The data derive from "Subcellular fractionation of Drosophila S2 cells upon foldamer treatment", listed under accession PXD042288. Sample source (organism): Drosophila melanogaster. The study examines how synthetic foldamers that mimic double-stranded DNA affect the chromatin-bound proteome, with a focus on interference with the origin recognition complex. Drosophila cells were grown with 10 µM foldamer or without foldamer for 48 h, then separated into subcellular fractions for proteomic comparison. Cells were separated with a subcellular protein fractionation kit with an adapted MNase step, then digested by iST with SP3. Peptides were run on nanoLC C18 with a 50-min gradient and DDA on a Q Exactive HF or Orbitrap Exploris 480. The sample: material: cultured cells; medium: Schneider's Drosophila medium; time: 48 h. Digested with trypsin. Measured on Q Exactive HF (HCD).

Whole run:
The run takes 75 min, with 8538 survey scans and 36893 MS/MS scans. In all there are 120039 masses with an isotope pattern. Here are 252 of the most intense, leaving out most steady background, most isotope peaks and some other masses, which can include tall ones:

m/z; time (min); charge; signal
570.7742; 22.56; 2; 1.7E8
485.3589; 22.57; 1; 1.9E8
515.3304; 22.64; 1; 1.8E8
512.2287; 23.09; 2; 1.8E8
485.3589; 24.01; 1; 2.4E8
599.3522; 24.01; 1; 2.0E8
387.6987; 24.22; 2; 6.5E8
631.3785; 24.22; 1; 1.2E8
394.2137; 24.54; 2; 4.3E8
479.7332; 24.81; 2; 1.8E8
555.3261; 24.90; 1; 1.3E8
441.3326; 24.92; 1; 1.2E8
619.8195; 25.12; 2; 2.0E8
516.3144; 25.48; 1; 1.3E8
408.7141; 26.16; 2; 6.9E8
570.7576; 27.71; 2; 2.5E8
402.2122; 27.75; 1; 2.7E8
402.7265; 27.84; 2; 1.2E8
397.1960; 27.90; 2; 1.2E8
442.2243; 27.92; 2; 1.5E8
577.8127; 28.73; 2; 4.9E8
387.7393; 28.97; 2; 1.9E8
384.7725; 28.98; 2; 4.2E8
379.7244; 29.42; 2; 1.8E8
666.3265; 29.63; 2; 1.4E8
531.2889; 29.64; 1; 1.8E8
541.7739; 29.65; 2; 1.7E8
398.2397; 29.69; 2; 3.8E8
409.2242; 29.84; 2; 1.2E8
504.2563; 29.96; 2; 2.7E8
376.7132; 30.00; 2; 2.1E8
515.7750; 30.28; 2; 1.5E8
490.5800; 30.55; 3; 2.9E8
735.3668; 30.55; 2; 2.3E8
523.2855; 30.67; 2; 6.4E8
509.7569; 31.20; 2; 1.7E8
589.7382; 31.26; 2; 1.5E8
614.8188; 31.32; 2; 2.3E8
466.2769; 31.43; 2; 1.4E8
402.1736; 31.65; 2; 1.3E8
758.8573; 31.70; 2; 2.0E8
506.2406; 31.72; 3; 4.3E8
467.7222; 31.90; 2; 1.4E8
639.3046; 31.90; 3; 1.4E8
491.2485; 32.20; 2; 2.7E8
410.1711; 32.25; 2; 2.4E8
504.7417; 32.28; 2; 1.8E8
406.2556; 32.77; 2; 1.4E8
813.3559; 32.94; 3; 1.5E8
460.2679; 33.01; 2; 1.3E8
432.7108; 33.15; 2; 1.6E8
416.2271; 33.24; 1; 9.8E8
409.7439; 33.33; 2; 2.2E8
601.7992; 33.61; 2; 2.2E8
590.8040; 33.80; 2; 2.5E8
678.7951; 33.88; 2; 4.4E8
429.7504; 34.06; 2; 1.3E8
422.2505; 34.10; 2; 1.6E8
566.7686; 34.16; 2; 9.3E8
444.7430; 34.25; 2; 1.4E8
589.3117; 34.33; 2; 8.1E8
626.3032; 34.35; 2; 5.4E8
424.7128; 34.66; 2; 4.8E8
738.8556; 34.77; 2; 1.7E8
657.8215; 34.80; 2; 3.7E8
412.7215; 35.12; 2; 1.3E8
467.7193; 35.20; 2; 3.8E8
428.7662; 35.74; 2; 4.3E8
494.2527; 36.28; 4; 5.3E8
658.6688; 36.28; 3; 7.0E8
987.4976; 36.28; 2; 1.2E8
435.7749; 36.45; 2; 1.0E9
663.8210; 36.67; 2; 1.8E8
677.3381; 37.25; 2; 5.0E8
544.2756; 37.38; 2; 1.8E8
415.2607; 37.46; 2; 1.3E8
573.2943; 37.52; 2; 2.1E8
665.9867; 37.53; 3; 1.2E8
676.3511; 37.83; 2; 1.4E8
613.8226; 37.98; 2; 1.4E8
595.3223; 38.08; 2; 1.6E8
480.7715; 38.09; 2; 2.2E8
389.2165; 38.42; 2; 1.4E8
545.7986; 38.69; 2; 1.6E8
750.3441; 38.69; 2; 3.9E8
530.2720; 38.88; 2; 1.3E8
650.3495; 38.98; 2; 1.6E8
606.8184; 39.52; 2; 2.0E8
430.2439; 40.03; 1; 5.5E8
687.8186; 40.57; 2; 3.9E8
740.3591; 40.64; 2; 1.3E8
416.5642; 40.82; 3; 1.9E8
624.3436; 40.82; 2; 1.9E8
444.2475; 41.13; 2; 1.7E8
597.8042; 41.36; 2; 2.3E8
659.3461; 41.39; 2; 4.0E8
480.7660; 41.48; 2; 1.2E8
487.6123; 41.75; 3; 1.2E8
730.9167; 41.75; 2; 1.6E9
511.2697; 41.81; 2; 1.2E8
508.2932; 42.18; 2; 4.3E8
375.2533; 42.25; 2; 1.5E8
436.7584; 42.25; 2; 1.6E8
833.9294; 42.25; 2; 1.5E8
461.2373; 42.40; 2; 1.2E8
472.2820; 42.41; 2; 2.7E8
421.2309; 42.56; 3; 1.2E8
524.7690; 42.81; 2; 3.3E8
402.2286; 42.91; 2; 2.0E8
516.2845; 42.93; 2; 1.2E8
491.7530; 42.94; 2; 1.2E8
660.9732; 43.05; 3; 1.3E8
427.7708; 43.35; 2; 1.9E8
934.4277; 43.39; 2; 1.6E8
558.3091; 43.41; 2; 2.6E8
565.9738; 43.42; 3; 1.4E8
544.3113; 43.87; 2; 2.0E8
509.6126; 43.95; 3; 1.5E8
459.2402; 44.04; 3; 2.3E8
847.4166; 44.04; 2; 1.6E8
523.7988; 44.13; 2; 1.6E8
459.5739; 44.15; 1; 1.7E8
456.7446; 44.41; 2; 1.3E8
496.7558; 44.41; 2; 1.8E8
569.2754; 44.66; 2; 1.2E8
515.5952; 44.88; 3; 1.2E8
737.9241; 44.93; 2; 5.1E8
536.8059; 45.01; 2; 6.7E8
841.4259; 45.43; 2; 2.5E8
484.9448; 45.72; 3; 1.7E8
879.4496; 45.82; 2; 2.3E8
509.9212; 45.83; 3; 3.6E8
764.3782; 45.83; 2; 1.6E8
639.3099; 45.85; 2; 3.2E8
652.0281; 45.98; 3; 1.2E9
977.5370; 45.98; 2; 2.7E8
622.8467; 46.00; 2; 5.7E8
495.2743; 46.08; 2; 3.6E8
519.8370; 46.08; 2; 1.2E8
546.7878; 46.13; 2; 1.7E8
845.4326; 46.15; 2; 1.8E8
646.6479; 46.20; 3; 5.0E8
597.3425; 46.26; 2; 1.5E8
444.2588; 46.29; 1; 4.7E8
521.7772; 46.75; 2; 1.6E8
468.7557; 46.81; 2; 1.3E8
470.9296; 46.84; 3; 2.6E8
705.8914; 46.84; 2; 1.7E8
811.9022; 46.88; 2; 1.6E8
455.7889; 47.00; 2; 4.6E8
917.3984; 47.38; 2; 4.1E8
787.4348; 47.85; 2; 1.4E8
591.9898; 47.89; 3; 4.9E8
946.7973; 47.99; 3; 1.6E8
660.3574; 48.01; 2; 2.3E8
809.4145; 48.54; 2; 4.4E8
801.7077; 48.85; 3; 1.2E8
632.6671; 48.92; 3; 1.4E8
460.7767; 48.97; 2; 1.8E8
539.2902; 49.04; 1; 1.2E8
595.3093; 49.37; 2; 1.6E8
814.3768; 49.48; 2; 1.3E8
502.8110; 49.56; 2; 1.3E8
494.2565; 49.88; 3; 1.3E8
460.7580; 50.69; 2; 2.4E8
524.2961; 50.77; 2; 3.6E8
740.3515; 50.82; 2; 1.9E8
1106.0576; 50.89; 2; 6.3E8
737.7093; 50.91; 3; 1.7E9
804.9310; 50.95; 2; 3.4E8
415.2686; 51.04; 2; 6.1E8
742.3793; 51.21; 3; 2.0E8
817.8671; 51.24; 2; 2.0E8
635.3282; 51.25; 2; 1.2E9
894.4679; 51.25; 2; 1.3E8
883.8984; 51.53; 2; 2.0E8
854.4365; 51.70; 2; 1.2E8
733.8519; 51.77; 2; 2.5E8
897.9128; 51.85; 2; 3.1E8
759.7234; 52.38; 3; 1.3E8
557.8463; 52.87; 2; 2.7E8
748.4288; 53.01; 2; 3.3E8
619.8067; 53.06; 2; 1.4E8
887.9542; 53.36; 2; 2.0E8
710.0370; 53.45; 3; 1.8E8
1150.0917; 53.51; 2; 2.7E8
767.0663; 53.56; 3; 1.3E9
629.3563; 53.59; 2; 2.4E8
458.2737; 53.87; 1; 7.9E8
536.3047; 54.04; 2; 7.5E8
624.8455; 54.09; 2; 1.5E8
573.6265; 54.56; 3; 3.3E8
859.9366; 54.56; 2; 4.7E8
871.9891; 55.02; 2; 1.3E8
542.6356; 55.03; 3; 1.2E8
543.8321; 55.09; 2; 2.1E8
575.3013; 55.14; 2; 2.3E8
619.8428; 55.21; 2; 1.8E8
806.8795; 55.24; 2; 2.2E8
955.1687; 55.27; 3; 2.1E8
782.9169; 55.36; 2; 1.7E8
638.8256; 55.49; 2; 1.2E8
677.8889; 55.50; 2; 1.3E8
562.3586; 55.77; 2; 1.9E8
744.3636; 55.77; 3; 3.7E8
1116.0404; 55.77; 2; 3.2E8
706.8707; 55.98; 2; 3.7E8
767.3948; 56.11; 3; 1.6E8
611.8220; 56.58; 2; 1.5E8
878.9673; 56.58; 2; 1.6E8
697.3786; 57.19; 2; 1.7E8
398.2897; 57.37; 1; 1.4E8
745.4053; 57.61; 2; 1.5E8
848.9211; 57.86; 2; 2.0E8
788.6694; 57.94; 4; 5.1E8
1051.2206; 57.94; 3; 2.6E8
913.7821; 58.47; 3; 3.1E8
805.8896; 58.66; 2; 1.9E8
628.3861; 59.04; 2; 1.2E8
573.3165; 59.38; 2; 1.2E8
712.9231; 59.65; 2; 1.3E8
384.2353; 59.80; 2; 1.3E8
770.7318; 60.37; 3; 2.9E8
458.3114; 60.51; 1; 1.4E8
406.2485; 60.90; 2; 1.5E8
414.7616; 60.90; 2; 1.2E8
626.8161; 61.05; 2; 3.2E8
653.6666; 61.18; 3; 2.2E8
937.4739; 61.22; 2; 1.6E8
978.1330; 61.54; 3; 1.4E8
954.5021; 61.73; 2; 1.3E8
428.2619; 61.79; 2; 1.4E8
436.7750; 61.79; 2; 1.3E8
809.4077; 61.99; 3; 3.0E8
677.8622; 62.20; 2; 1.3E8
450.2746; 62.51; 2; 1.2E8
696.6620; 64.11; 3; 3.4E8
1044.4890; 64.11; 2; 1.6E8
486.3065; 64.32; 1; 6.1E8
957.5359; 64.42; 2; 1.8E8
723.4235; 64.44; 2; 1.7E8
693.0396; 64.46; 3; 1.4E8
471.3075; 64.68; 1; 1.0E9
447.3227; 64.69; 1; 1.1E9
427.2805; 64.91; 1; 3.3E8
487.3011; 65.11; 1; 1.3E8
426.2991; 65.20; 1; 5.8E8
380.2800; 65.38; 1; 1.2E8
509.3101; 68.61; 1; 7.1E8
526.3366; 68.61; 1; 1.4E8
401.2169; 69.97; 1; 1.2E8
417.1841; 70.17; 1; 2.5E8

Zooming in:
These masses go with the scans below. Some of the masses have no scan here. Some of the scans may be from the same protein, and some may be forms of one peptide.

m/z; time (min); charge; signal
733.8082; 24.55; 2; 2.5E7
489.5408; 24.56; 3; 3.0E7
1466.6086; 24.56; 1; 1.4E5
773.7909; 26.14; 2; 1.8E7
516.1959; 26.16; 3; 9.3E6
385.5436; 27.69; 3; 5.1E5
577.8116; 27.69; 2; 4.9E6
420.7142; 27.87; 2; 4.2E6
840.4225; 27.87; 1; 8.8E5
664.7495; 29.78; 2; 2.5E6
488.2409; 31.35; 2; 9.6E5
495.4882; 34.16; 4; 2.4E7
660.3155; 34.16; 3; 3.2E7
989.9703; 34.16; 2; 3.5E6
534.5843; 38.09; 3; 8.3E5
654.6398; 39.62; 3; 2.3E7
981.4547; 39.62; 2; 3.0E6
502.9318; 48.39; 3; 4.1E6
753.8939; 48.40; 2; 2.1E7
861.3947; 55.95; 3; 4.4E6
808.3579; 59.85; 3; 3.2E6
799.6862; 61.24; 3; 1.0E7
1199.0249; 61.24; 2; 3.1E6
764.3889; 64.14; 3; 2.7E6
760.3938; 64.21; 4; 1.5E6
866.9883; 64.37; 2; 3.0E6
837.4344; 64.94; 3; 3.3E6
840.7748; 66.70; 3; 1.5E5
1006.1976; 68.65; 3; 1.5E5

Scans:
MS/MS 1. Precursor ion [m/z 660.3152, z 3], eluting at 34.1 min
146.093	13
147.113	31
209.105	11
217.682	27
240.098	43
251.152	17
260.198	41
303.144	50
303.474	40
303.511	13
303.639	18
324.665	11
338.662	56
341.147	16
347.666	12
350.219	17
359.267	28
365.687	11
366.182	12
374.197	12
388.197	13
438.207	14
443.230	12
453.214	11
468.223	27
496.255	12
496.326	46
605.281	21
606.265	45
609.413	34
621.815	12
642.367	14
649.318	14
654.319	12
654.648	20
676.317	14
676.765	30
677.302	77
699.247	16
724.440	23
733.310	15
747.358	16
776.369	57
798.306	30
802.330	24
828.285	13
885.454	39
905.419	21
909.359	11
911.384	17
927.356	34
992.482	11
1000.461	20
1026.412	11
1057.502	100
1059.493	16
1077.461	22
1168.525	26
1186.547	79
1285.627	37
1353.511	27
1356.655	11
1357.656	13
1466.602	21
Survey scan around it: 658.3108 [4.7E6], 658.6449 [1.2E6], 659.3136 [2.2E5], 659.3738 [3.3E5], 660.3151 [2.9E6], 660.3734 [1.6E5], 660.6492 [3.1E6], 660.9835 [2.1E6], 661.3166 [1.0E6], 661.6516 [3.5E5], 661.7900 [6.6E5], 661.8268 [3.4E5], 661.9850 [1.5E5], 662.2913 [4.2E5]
Proposed peptide: QQTQHAVEGDC[+58.0055]DIHVLK
Estimated probability: 90%
Interpreted peaks: [(147.113, "y1"), (209.105, "int. HA"), (240.098, "b2-17"), (251.152, "int. IH"), (260.198, "y2"), (303.144, "b5-18^2"), (303.639, "b5-17^2"), (338.662, "b6-18^2"), (341.147, "b3-17"), (347.666, "b6^2"), (350.219, "int. IHV"), (359.267, "y3"), (388.197, "b7-18^2"), (443.230, "y7^2"), (453.214, "b8-17^2"), (468.223, "b4-18"), (496.326, "y4"), (605.281, "b5-18"), (606.265, "b5-17"), (609.413, "y5"), (654.319, "precursor-18^3"), (654.648, "precursor-17^3"), (676.317, "b6-18"), (676.765, "b12-18^2"), (677.302, "b6-17"), (724.440, "y6"), (733.310, "b13-18^2"), (747.358, "y13^2"), (776.369, "b7-17"), (802.330, "b14-17^2"), (885.454, "y7"), (905.419, "b8-17"), (1057.502, "y9"), (1077.461, "b10-17"), (1168.525, "y10-18"), (1186.547, "y10"), (1285.627, "y11"), (1353.511, "b12-17"), (1356.655, "y12"), (1357.656, "y12 13C"), (1466.602, "b13-17")]

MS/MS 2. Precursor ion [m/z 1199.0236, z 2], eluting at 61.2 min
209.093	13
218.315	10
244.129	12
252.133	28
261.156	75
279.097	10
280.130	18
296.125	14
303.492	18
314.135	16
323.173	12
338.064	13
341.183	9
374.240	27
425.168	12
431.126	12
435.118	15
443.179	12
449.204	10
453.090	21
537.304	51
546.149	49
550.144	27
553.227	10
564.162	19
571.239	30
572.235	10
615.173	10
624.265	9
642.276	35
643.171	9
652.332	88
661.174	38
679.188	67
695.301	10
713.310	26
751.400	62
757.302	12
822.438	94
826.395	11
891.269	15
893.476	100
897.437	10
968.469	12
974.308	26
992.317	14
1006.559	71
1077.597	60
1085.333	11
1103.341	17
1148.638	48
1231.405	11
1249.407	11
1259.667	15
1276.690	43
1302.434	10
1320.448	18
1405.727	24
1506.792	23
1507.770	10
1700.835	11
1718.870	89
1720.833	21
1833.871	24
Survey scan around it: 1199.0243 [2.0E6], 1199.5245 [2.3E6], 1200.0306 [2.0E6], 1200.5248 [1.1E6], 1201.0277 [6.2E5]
Proposed peptide: EPAC[+47.9847]DDPDTEQAALAAVDYINK
Estimated probability: 40%
Interpreted peaks: [(209.093, "b2-18"), (244.129, "y2-17"), (261.156, "y2"), (279.097, "int. DY"), (280.130, "b3-18"), (296.125, "int. PDT-18"), (314.135, "int. PDT"), (338.064, "int. AC[+47.9847]D"), (374.240, "y3"), (431.126, "b4-18"), (435.118, "int. PAC[+47.9847]D"), (443.179, "int. PDTE"), (449.204, "int. AVDY"), (453.090, "int. AC[+47.9847]DD"), (537.304, "y4"), (546.149, "b5-18"), (550.144, "int. PAC[+47.9847]DD"), (564.162, "b5"), (571.239, "int. PDTEQ"), (642.276, "int. PDTEQA"), (652.332, "y5"), (661.174, "b6-18"), (679.188, "b6"), (751.400, "y6"), (822.438, "y7"), (891.269, "b8"), (893.476, "y8"), (974.308, "b9-18"), (992.317, "b9"), (1006.559, "y9"), (1077.597, "y10"), (1103.341, "b10-18"), (1148.638, "y11"), (1231.405, "b11-18"), (1259.667, "y12-17"), (1276.690, "y12"), (1302.434, "b12-18"), (1320.448, "b12"), (1405.727, "y13"), (1506.792, "y14"), (1718.870, "y16")]

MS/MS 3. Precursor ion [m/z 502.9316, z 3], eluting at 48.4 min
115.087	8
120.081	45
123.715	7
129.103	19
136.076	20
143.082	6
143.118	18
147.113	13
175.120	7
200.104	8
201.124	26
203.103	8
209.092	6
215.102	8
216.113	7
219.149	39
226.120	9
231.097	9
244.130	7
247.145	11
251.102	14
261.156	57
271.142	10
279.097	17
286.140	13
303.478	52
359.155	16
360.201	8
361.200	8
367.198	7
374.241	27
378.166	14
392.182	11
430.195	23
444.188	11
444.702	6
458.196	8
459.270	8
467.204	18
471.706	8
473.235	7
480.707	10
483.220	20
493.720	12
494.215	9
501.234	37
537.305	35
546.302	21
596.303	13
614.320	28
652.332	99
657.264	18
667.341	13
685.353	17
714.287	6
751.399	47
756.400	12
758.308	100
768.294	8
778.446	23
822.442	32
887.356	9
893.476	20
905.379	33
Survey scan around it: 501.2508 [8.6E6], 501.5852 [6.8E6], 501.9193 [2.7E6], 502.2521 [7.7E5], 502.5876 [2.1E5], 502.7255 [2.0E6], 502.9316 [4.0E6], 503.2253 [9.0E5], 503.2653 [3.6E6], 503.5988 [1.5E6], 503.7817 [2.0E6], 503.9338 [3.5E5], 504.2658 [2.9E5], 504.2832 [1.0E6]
Proposed peptide: TEQAALAAVDYINK
Estimated probability: 99%
Interpreted peaks: [(115.087, "int. AA-28"), (129.103, "y1-18"), (136.076, "Y immonium"), (143.082, "int. AA"), (147.113, "y1"), (200.104, "int. QA"), (203.103, "a2"), (215.102, "int. VD"), (231.097, "b2"), (244.130, "y2-17"), (251.102, "int. DY-28"), (261.156, "y2"), (271.142, "int. QAA"), (279.097, "int. DY"), (286.140, "int. AVD"), (359.155, "b3"), (367.198, "y6-18^2"), (374.241, "y3"), (378.166, "int. VDY"), (392.182, "int. DYI"), (430.195, "b4"), (473.235, "a5"), (483.220, "b5-18"), (501.234, "b5"), (537.305, "y4"), (596.303, "b6-18"), (614.320, "b6"), (652.332, "y5"), (667.341, "b7-18"), (685.353, "b7"), (751.399, "y6"), (822.442, "y7"), (893.476, "y8")]

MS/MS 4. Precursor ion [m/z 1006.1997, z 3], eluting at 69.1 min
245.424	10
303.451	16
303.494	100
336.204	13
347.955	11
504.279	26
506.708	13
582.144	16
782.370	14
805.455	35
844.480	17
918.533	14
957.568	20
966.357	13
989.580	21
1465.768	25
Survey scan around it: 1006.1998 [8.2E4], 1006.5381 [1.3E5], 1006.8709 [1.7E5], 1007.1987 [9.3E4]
Proposed peptide: VVHAVEVALATFNAESNGSYLQLVEISR
Estimated probability: 90%
Interpreted peaks: [(336.204, "b3"), (504.279, "y4"), (805.455, "b8"), (844.480, "y7"), (918.533, "b9"), (957.568, "y8"), (989.580, "b10"), (1465.768, "y13")]

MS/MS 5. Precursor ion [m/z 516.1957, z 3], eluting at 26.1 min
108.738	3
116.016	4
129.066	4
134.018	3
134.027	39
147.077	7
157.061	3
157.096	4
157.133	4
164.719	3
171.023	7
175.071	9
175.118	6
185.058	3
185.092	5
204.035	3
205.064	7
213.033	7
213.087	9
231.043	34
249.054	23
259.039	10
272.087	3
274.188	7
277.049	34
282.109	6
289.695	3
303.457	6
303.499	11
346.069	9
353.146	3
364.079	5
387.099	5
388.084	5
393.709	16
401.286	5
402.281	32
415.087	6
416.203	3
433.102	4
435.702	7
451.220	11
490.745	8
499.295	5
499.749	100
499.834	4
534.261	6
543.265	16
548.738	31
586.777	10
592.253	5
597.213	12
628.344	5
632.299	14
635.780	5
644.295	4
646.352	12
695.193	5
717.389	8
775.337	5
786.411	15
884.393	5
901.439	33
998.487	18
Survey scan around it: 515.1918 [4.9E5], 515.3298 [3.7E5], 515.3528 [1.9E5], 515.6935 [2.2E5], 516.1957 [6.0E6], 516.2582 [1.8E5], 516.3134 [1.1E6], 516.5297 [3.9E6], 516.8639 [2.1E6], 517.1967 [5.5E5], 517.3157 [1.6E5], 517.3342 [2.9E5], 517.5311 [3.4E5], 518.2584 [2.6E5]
Proposed peptide: C[+58.0055]DSSPDS[+79.9663]AEDVRK
Estimated probability: 90%
Interpreted peaks: [(134.027, "a1"), (147.077, "int. SS-28"), (157.061, "int. SS-18"), (157.096, "int. SP-28"), (175.071, "int. SS"), (185.092, "int. SP"), (213.087, "int. PD"), (249.054, "a2"), (259.039, "b2-18"), (277.049, "b2"), (346.069, "b3-18"), (364.079, "b3"), (393.709, "y7-98^2"), (402.281, "y3"), (433.102, "b4-18"), (451.220, "y8-98^2"), (499.295, "y4-18"), (499.749, "y9-98^2"), (543.265, "y10-98^2"), (548.738, "y9^2"), (586.777, "y11-98^2"), (592.253, "y10^2"), (628.344, "y5-18"), (644.295, "y12-98^2"), (646.352, "y5"), (695.193, "int. PDS[+79.9663]AED"), (717.389, "y6"), (786.411, "y7-98"), (884.393, "y7"), (901.439, "y8-98"), (998.487, "y9-98")]

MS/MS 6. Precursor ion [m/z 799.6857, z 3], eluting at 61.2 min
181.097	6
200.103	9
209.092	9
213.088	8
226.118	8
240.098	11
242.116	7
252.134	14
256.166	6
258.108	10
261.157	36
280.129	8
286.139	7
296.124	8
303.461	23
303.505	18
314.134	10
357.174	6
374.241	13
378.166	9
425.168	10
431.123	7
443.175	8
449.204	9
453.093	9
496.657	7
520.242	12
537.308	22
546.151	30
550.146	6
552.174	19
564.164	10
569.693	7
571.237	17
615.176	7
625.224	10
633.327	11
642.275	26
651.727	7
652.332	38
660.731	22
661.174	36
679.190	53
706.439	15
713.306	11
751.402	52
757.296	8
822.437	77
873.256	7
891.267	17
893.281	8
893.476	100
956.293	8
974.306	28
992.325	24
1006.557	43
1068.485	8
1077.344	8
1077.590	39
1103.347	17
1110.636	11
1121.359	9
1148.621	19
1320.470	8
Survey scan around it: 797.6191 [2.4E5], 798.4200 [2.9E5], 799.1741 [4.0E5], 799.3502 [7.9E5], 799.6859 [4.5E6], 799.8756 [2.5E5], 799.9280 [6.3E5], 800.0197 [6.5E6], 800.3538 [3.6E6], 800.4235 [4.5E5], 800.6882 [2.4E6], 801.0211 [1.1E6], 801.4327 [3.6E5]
Proposed peptide: EPAC[+47.9847]DDPDTEQAALAAVDYINK
Estimated probability: 40%
Interpreted peaks: [(200.103, "int. QA"), (209.092, "b2-18"), (213.088, "int. DP"), (240.098, "int. EQ-18"), (256.166, "int. AAL"), (258.108, "int. EQ"), (261.157, "y2"), (280.129, "b3-18"), (286.139, "int. AVD"), (296.124, "int. PDT-18"), (314.134, "int. PDT"), (374.241, "y3"), (378.166, "int. VDY"), (431.123, "b4-18"), (449.204, "int. AVDY"), (453.093, "int. AC[+47.9847]DD"), (537.308, "y4"), (546.151, "b5-18"), (550.146, "int. PAC[+47.9847]DD"), (564.164, "b5"), (571.237, "int. PDTEQ"), (642.275, "int. PDTEQA"), (652.332, "y5"), (661.174, "b6-18"), (679.190, "b6"), (751.402, "y6"), (822.437, "y7"), (873.256, "b8-18"), (891.267, "b8"), (893.476, "y8"), (974.306, "b9-18"), (992.325, "b9"), (1006.557, "y9"), (1077.590, "y10"), (1103.347, "b10-18"), (1121.359, "b10"), (1148.621, "y11"), (1320.470, "b12")]

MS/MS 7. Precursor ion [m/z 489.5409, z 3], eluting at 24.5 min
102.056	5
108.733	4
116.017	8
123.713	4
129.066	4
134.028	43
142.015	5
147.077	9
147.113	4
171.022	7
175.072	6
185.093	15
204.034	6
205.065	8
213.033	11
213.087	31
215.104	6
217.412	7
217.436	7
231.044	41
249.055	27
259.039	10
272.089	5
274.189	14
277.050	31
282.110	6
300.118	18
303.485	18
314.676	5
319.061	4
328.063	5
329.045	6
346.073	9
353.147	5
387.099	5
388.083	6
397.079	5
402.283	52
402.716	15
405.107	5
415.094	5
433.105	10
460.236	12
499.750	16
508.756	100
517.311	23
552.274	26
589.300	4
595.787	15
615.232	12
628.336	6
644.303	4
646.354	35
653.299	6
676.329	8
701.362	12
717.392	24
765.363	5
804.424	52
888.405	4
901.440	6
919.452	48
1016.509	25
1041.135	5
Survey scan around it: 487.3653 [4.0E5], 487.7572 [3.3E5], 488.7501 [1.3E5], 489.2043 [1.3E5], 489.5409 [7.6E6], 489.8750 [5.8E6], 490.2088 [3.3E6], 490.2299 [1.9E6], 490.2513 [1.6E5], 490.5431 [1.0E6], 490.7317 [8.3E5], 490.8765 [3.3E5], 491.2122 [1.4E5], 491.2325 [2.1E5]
Compared with scan 5, the neutral mass is about 79.96 Da lighter. Shared peaks include scan 5's b2, y3, y5 and y6. Moved by the same mass, divided by the ion's charge: that scan's y7 to 804.424, y9^2 to 508.756, y10^2 to 552.274.
Proposed peptide: C[+58.0055]DSSPDSAEDVRK
Estimated probability: 90%
Interpreted peaks: [(102.056, "E immonium"), (134.028, "a1"), (147.077, "int. SS-28"), (147.113, "y1"), (175.072, "int. SS"), (185.093, "int. SP"), (213.087, "int. PD"), (215.104, "int. DV"), (249.055, "a2"), (259.039, "b2-18"), (277.050, "b2"), (282.110, "int. SPD-18"), (300.118, "int. SPD"), (314.676, "y5-18^2"), (346.073, "b3-18"), (402.283, "y3"), (402.716, "y7^2"), (433.105, "b4-18"), (499.750, "y9-18^2"), (508.756, "y9^2"), (517.311, "y4"), (552.274, "y10^2"), (595.787, "y11^2"), (615.232, "int. PDSAED"), (644.303, "y12-18^2"), (646.354, "y5"), (653.299, "y12^2"), (717.392, "y6"), (804.424, "y7"), (901.440, "y8-18"), (919.452, "y8"), (1016.509, "y9")]

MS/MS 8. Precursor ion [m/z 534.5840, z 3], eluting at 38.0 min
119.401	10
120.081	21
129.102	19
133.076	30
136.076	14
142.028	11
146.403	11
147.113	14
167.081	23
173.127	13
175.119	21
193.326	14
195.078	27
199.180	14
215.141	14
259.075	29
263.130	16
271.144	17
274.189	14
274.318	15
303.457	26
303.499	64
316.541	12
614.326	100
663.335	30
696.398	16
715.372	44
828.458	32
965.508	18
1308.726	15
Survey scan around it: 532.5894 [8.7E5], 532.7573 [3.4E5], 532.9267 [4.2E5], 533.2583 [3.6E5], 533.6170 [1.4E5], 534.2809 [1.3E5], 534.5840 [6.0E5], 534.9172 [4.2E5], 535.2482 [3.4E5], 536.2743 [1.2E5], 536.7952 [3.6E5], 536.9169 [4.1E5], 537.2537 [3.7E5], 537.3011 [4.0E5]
Proposed peptide: EM(ox)SSWHLTPNEVR
Estimated probability: 99%
Interpreted peaks: [(175.119, "y1"), (215.141, "int. LT"), (259.075, "b2-18"), (274.189, "y2"), (614.326, "y5"), (663.335, "y11^2"), (715.372, "y6"), (828.458, "y7")]

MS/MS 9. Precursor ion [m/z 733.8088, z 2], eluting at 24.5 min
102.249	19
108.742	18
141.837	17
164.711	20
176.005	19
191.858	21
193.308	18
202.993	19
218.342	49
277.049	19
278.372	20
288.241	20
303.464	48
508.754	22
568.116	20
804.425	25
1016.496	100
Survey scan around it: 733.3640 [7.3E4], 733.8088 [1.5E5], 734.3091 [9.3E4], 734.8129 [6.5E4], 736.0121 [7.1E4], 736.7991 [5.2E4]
Same neutral mass as scan 7, in a different charge state and at about the same time. Recurring here: scan 7's b2, y7, y9 and y9^2.
Proposed peptide: C[+58.0055]DSSPDSAEDVRK
Estimated probability: 90%
Interpreted peaks: [(277.049, "b2"), (508.754, "y9^2"), (804.425, "y7"), (1016.496, "y9")]

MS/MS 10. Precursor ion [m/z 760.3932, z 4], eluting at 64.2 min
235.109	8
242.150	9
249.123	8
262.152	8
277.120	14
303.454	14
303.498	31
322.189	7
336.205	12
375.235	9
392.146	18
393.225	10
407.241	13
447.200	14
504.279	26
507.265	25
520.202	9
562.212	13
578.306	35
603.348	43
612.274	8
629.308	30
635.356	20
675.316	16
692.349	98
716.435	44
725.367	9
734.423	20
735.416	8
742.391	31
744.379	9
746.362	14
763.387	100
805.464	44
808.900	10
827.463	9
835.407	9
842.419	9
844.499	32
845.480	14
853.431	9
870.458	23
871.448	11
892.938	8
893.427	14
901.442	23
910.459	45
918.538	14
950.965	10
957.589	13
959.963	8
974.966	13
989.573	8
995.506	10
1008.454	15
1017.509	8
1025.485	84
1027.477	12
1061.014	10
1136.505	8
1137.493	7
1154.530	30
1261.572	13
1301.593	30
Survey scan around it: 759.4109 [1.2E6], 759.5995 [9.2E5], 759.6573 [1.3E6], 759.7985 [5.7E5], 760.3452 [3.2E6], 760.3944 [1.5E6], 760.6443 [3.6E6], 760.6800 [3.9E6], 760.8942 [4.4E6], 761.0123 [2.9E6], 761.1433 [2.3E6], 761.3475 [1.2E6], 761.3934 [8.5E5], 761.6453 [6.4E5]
Relative to scan 4, the neutral mass is about 21.97 Da heavier. Shared peaks include that scan's b3, b8, b9, b10, y4, y7 and y8.
Proposed peptide: VVHAVEVALATFNAESNGSYLQLVEISR + a sodium ion in place of a proton (+21.982 Da) (site open)
Estimated probability: 90%
Interpreted peaks: [(262.152, "y2"), (336.205, "b3"), (375.235, "y3"), (407.241, "b4"), (504.279, "y4"), (603.348, "y5"), (635.356, "b6"), (716.435, "y6"), (734.423, "b7"), (805.464, "b8"), (808.900, "y14^2"), (827.463, "y7-17"), (835.407, "y15-18^2"), (844.499, "y7"), (892.938, "y16-17^2"), (901.442, "y16^2"), (918.538, "b9"), (950.965, "b19-18^2"), (957.589, "y8"), (959.963, "b19^2"), (974.966, "y17^2"), (989.573, "b10"), (1025.485, "y18^2"), (1061.014, "y19^2")]

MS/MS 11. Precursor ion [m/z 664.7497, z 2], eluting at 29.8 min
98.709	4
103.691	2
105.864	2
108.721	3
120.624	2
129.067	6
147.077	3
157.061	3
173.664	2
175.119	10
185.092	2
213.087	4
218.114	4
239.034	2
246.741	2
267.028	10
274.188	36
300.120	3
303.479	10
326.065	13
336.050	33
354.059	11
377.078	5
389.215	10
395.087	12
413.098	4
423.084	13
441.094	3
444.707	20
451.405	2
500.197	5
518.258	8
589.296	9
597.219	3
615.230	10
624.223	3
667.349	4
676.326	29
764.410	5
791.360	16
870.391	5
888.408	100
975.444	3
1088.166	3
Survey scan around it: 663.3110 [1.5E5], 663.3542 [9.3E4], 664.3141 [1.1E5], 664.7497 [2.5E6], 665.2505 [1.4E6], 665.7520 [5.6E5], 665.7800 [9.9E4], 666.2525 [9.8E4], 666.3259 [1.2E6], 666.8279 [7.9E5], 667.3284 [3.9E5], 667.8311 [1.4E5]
Proposed peptide: C[+47.9847]DSSPDSAEDVR
Estimated probability: 40%
Interpreted peaks: [(175.119, "y1"), (185.092, "int. SP"), (213.087, "int. PD"), (239.034, "a2"), (267.028, "b2"), (274.188, "y2"), (300.120, "int. SPD"), (326.065, "a3"), (336.050, "b3-18"), (354.059, "b3"), (389.215, "y3"), (413.098, "a4"), (423.084, "b4-18"), (441.094, "b4"), (444.707, "y8^2"), (500.197, "int. PDSAE"), (518.258, "y4"), (589.296, "y5"), (615.230, "int. PDSAED"), (676.326, "y6"), (791.360, "y7"), (870.391, "y8-18"), (888.408, "y8"), (975.444, "y9")]

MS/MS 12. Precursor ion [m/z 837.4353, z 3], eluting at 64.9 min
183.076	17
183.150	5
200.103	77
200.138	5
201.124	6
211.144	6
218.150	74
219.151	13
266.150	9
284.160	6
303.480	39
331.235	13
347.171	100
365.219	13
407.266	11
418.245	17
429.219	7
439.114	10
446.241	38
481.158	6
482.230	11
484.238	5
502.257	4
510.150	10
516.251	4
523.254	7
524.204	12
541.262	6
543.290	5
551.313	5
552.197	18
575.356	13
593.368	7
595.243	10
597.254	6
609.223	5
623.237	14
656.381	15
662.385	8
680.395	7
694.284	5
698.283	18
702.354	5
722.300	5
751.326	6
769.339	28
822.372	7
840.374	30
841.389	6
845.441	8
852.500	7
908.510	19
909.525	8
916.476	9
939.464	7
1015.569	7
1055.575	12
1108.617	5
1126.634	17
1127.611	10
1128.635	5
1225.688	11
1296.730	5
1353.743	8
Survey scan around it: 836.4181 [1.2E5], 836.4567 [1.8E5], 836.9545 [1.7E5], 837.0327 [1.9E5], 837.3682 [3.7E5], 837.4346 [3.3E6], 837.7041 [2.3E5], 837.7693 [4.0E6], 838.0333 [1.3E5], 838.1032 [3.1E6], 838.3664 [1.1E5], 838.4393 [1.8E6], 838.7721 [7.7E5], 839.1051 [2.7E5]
Proposed peptide: AQFVPLPVSVSVEFAVAATDC[+47.9847]IAK
Estimated probability: 40%
Interpreted peaks: [(183.076, "b2-17"), (183.150, "int. PL-28"), (200.103, "b2"), (200.138, "y2-18"), (201.124, "y2-17"), (211.144, "int. PL"), (218.150, "y2"), (266.150, "int. PVS-18"), (284.160, "int. PVS"), (331.235, "y3"), (347.171, "b3"), (407.266, "int. VPLP"), (418.245, "a4"), (429.219, "b4-17"), (439.114, "int. ATDC[+47.9847]"), (446.241, "b4"), (481.158, "int. TDC[+47.9847]I"), (482.230, "y4"), (543.290, "b5"), (593.368, "int. PLPVSV"), (597.254, "y5"), (656.381, "b6"), (751.326, "y7-18"), (769.339, "y7"), (822.372, "y8-18"), (840.374, "y8"), (852.500, "b8"), (1108.617, "b11-17"), (1353.743, "b13")]

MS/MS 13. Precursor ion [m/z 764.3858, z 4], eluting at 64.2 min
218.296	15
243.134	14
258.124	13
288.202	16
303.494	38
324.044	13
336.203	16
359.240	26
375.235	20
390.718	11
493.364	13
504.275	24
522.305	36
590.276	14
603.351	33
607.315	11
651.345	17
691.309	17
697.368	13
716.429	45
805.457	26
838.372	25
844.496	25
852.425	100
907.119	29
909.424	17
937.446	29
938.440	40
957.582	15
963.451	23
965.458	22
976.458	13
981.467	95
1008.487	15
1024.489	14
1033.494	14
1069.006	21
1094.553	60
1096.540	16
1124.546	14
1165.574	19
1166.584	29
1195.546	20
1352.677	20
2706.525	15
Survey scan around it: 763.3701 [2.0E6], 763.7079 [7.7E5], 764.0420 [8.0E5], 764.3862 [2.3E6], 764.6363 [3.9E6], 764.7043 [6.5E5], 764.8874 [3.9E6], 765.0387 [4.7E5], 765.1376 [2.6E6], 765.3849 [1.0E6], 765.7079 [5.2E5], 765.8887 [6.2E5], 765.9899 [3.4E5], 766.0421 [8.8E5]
Proposed peptide: VVHAVEVALATFNAESNGSYLQLVEISR, carrying a calcium ion in place of two protons (+37.947 Da) at an undetermined site
Estimated probability: 40%
Interpreted peaks: [(336.203, "b3"), (375.235, "y3"), (504.275, "y4"), (603.351, "y5"), (716.429, "y6"), (805.457, "b8"), (844.496, "y7"), (909.424, "y16^2"), (957.582, "y8"), (1024.489, "y18-18^2"), (1033.494, "y18^2"), (1069.006, "y19^2")]

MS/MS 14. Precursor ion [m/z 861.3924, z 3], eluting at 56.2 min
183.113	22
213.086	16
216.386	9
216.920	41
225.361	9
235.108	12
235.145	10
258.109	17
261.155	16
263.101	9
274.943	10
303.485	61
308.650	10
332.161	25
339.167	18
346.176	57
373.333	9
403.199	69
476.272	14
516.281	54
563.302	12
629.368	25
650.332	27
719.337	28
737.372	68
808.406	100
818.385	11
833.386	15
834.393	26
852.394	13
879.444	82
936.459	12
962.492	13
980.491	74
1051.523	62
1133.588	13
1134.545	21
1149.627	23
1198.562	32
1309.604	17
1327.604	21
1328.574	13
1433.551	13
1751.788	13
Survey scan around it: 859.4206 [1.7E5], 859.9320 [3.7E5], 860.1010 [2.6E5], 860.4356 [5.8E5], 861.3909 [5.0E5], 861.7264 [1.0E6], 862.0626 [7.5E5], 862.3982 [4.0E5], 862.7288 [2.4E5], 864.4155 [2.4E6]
Proposed peptide: no peptide assigned

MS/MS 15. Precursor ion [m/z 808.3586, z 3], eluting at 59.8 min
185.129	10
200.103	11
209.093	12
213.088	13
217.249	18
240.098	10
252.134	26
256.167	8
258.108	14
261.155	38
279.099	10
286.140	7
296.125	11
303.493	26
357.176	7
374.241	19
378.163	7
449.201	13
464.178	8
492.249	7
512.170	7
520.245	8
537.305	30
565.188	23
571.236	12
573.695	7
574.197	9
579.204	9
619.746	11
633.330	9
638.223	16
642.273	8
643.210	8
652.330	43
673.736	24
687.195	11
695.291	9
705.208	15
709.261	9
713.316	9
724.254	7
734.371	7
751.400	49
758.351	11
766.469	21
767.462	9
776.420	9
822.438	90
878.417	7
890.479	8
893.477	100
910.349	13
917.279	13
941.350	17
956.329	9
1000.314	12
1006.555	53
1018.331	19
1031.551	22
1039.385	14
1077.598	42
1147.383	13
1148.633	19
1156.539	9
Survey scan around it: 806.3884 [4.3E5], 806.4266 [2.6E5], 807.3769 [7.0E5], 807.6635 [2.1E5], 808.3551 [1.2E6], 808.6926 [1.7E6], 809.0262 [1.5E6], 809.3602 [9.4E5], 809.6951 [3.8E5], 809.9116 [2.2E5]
Proposed peptide: EP[+15.9949]AC[+58.0055]DDPDTEQAALAAVDYINK
Estimated probability: 35%
Interpreted peaks: [(185.129, "int. AL"), (200.103, "int. QA"), (213.088, "int. DP"), (240.098, "int. EQ-18"), (256.167, "int. AAL"), (258.108, "int. EQ"), (261.155, "y2"), (279.099, "int. DY"), (286.140, "a3"), (296.125, "b3-18"), (357.176, "int. AAVD"), (374.241, "y3"), (449.201, "int. AVDY"), (537.305, "y4"), (571.236, "int. PDTEQ"), (642.273, "int. PDTEQA"), (652.330, "y5"), (687.195, "b6-18"), (705.208, "b6"), (734.371, "y6-17"), (751.400, "y6"), (822.438, "y7"), (893.477, "y8"), (917.279, "b8"), (1000.314, "b9-18"), (1006.555, "y9"), (1018.331, "b9"), (1077.598, "y10"), (1147.383, "b10"), (1148.633, "y11")]

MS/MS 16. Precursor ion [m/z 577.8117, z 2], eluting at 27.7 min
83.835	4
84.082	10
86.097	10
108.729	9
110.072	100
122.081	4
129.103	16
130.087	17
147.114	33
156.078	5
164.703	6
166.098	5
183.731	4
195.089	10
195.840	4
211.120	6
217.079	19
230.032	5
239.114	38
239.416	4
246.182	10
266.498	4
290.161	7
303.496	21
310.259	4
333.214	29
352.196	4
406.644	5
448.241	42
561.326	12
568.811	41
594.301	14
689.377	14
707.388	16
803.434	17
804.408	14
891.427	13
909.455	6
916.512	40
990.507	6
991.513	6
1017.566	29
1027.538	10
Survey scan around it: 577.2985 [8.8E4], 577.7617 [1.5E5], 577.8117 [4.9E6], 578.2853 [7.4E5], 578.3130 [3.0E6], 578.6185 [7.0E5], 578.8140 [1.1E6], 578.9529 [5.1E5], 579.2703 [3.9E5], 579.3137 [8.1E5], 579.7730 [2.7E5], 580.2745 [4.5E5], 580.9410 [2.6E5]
Proposed peptide: HTLNQIDSVK
Estimated probability: 99%
Interpreted peaks: [(84.082, "K-17 immonium"), (86.097, "L/I immonium"), (110.072, "H immonium"), (129.103, "y1-18"), (130.087, "y1-17"), (147.114, "y1"), (211.120, "a2"), (239.114, "b2"), (246.182, "y2"), (333.214, "y3"), (352.196, "b3"), (448.241, "y4"), (561.326, "y5"), (568.811, "precursor-18^2"), (594.301, "b5"), (689.377, "y6"), (707.388, "b6"), (803.434, "y7"), (804.408, "b7-18"), (891.427, "b8-18"), (909.455, "b8"), (916.512, "y8"), (990.507, "b9-18"), (991.513, "b9-18 13C"), (1017.566, "y9")]

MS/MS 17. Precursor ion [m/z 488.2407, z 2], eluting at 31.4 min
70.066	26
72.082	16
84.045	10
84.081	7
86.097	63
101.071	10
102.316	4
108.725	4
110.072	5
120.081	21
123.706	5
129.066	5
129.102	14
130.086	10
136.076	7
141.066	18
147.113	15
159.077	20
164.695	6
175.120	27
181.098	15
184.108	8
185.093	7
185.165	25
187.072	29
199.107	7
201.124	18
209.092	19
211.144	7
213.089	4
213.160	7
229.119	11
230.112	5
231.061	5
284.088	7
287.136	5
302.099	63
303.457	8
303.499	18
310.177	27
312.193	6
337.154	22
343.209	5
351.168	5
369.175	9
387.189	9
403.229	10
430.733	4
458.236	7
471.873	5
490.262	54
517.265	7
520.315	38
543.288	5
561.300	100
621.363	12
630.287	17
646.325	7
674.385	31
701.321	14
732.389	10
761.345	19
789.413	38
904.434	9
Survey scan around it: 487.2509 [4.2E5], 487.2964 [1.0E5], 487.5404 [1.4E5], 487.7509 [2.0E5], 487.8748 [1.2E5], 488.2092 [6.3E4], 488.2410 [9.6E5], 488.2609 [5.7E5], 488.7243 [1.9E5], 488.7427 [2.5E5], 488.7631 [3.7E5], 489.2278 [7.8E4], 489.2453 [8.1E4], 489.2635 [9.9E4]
Proposed peptide: ADDLASVER
Estimated probability: 99%
Interpreted peaks: [(72.082, "V immonium"), (84.045, "E-18 immonium"), (86.097, "L/I immonium"), (159.077, "a2"), (175.120, "y1"), (187.072, "b2"), (201.124, "int. DL-28"), (229.119, "int. DL"), (231.061, "int. DD"), (284.088, "b3-18"), (287.136, "y2-17"), (302.099, "b3"), (387.189, "int. DLAS"), (403.229, "y3"), (490.262, "y4"), (543.288, "y5-18"), (561.300, "y5"), (674.385, "y6"), (789.413, "y7"), (904.434, "y8")]

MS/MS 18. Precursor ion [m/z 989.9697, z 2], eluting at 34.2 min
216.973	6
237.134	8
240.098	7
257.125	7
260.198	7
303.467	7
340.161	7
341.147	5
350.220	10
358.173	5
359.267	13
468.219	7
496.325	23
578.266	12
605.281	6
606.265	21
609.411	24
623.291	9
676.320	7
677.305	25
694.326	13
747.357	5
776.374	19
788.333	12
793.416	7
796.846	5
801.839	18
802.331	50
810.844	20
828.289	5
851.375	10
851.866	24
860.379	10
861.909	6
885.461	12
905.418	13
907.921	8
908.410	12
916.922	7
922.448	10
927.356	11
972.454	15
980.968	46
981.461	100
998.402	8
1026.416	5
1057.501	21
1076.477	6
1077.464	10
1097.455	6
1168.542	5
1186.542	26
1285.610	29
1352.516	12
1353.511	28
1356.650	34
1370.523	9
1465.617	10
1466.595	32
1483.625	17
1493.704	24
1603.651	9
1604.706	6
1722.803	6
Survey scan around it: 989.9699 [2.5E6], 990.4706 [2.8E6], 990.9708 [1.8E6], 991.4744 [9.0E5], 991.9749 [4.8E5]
The same neutral mass as scan 1, at another charge and at about the same time. Shared peaks include that scan's y4, y5, y7, y9, y10, y11, y12 and y13^2.
Proposed peptide: QQTQHAVEGDC[+58.0055]DIHVLK
Estimated probability: 90%
Interpreted peaks: [(237.134, "int. HV"), (240.098, "b2-17"), (257.125, "b2"), (260.198, "y2"), (340.161, "b3-18"), (341.147, "b3-17"), (350.220, "int. IHV"), (358.173, "b3"), (359.267, "y3"), (468.219, "b4-18"), (496.325, "y4"), (605.281, "b5-18"), (606.265, "b5-17"), (609.411, "y5"), (623.291, "b5"), (676.320, "b6-18"), (677.305, "b6-17"), (694.326, "b6"), (747.357, "y13^2"), (776.374, "b7-17"), (801.839, "b14-18^2"), (802.331, "b14-17^2"), (810.844, "b14^2"), (851.375, "b15-18^2"), (851.866, "b15-17^2"), (860.379, "b15^2"), (861.909, "y15^2"), (885.461, "y7"), (905.418, "b8-17"), (907.921, "b16-18^2"), (908.410, "b16-17^2"), (916.922, "b16^2"), (922.448, "b8"), (980.968, "precursor-18^2"), (981.461, "precursor-17^2"), (1057.501, "y9"), (1076.477, "b10-18"), (1077.464, "b10-17"), (1168.542, "y10-18"), (1186.542, "y10"), (1285.610, "y11"), (1352.516, "b12-18"), (1353.511, "b12-17"), (1356.650, "y12"), (1370.523, "b12"), (1465.617, "b13-18"), (1466.595, "b13-17"), (1483.625, "b13"), (1493.704, "y13"), (1603.651, "b14-17"), (1722.803, "y15")]

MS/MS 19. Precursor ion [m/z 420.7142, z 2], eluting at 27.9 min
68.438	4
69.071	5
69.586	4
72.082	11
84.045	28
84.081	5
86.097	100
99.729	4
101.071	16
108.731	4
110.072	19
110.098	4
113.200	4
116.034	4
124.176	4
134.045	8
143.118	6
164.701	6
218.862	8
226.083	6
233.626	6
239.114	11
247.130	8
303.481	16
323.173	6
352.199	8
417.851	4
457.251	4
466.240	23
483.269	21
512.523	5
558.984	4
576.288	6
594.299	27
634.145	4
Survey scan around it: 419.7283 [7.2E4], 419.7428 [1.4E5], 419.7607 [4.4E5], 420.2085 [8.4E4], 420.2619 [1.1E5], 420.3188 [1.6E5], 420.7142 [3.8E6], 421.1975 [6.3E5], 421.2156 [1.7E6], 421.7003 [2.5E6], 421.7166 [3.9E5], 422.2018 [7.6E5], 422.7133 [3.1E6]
Against scan 16, the neutral mass is about 314.19 Da lighter. Shared peaks include scan 16's b2, b3 and b5. Moved by the same mass: that scan's y4 to 134.045 (y1 here), y5 to 247.130 (y2 here).
Proposed peptide: HTLNQID
Estimated probability: 95%
Interpreted peaks: [(84.045, "Q-17 immonium"), (86.097, "L/I immonium"), (101.071, "Q immonium"), (110.072, "H immonium"), (116.034, "y1-18"), (134.045, "y1"), (233.626, "b4^2"), (239.114, "b2"), (247.130, "y2"), (352.199, "b3"), (466.240, "b4"), (576.288, "b5-18"), (594.299, "b5")]

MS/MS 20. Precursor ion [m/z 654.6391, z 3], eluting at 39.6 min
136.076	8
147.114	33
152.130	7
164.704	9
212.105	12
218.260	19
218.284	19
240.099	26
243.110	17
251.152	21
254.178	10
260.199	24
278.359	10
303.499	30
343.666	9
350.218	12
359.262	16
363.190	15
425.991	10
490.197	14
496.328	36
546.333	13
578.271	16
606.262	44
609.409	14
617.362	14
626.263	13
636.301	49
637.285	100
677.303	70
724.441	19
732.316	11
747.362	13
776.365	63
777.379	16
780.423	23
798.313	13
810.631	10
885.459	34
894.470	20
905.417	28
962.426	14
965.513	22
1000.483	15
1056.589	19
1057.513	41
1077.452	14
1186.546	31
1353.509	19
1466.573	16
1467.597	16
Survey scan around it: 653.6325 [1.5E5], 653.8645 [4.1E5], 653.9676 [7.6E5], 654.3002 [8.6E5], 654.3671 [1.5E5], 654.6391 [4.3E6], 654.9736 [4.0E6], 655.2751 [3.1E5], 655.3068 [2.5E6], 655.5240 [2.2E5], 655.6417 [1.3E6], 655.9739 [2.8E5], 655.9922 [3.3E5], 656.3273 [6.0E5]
Against scan 1, this peptide measures about 17.03 Da lighter. The peaks in common include scan 1's y3, y4, y5, y6, y7, y9, y10 and y13^2.
Proposed peptide: [-17.0265]-QQTQHAVEGDC[+58.0055]DIHVLK
Estimated probability: 90%
Interpreted peaks: [(147.114, "y1"), (212.105, "a2"), (240.099, "b2"), (251.152, "int. IH"), (260.199, "y2"), (350.218, "int. IHV"), (359.262, "y3"), (496.328, "y4"), (578.271, "a5"), (606.262, "b5"), (609.409, "y5"), (677.303, "b6"), (724.441, "y6"), (747.362, "y13^2"), (776.365, "b7"), (885.459, "y7"), (905.417, "b8"), (962.426, "b9"), (1000.483, "y8"), (1057.513, "y9"), (1077.452, "b10"), (1186.546, "y10"), (1353.509, "b12"), (1466.573, "b13")]

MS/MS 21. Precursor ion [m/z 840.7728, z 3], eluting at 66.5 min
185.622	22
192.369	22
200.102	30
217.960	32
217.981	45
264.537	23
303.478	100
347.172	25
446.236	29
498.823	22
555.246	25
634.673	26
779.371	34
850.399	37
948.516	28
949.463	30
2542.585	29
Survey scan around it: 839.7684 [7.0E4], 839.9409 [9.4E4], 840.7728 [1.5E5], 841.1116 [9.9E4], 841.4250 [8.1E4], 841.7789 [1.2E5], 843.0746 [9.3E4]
Proposed peptide: AQFVPLPVSVSVEFAVAATDC[+58.0055]IAK
Estimated probability: 90%
Interpreted peaks: [(200.102, "b2"), (347.172, "b3"), (446.236, "b4"), (779.371, "y7"), (850.399, "y8"), (949.463, "y9")]

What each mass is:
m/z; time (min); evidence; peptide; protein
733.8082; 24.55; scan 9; C[+58.0055]DSSPDSAEDVRK; AHSG of Bos taurus, a contaminant
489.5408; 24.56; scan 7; C[+58.0055]DSSPDSAEDVRK; AHSG of Bos taurus, a contaminant
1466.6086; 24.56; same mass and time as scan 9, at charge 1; C[+58.0055]DSSPDSAEDVRK; AHSG of Bos taurus, a contaminant
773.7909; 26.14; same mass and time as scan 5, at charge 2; C[+58.0055]DSSPDS[+79.9663]AEDVRK; AHSG of Bos taurus, a contaminant
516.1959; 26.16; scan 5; C[+58.0055]DSSPDS[+79.9663]AEDVRK; AHSG of Bos taurus, a contaminant
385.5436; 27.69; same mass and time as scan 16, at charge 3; HTLNQIDSVK; AHSG of Bos taurus, a contaminant
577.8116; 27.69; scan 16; HTLNQIDSVK; AHSG of Bos taurus, a contaminant
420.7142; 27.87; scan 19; HTLNQID; AHSG of Bos taurus, a contaminant
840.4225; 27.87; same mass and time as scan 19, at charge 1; HTLNQID; AHSG of Bos taurus, a contaminant
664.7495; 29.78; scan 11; C[+47.9847]DSSPDSAEDVR (only a guess); AHSG of Bos taurus, a contaminant, if the peptide is right
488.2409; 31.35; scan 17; ADDLASVER; Cog4
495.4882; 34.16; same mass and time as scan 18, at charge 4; QQTQHAVEGDC[+58.0055]DIHVLK; AHSG of Bos taurus, a contaminant
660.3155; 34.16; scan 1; QQTQHAVEGDC[+58.0055]DIHVLK; AHSG of Bos taurus, a contaminant
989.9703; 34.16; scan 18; QQTQHAVEGDC[+58.0055]DIHVLK; AHSG of Bos taurus, a contaminant
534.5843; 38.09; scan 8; EM(ox)SSWHLTPNEVR; Cog4
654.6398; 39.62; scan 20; [-17.0265]-QQTQHAVEGDC[+58.0055]DIHVLK; AHSG of Bos taurus, a contaminant
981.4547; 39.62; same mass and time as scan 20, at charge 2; [-17.0265]-QQTQHAVEGDC[+58.0055]DIHVLK; AHSG of Bos taurus, a contaminant
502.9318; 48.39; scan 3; TEQAALAAVDYINK; AHSG of Bos taurus, a contaminant
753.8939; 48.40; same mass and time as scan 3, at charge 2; TEQAALAAVDYINK; AHSG of Bos taurus, a contaminant
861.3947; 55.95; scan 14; no label; -
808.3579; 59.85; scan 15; EP[+15.9949]AC[+58.0055]DDPDTEQAALAAVDYINK (only a guess); AHSG of Bos taurus, a contaminant, if the peptide is right
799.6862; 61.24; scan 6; EPAC[+47.9847]DDPDTEQAALAAVDYINK (only a guess); AHSG of Bos taurus, a contaminant, if the peptide is right
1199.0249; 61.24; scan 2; EPAC[+47.9847]DDPDTEQAALAAVDYINK (only a guess); AHSG of Bos taurus, a contaminant, if the peptide is right
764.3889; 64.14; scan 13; VVHAVEVALATFNAESNGSYLQLVEISR with a calcium ion in place of two protons (+37.947 Da); the site is not settled (only a guess); AHSG of Bos taurus, a contaminant, if the peptide is right
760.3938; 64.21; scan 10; VVHAVEVALATFNAESNGSYLQLVEISR with a sodium ion in place of a proton (+21.982 Da) (unlocalised); AHSG of Bos taurus, a contaminant
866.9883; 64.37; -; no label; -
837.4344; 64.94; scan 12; AQFVPLPVSVSVEFAVAATDC[+47.9847]IAK (only a guess); AHSG of Bos taurus, a contaminant, if the peptide is right
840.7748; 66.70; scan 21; AQFVPLPVSVSVEFAVAATDC[+58.0055]IAK; AHSG of Bos taurus, a contaminant
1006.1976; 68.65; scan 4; VVHAVEVALATFNAESNGSYLQLVEISR; AHSG of Bos taurus, a contaminant

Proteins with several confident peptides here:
- Scans 1, 3, 4, 5, 7, 9, 10, 16, 18, 19, 20 and 21: 7 peptides of Alpha-2-HS-glycoprotein (AHSG, P12763, Bos taurus), a common contaminant. These scans cover residues 37-50, 58-67, 104-120, 132-144 and 160-211 of its 359 residues. Scans 2, 6, 11, 12, 13 and 15 may belong here too.
- Scans 8 and 17: 2 peptides of Conserved oligomeric Golgi complex subunit 4 (Cog4, Q95TN4). These scans cover residues 187-195 and 745-757 of its 776 residues.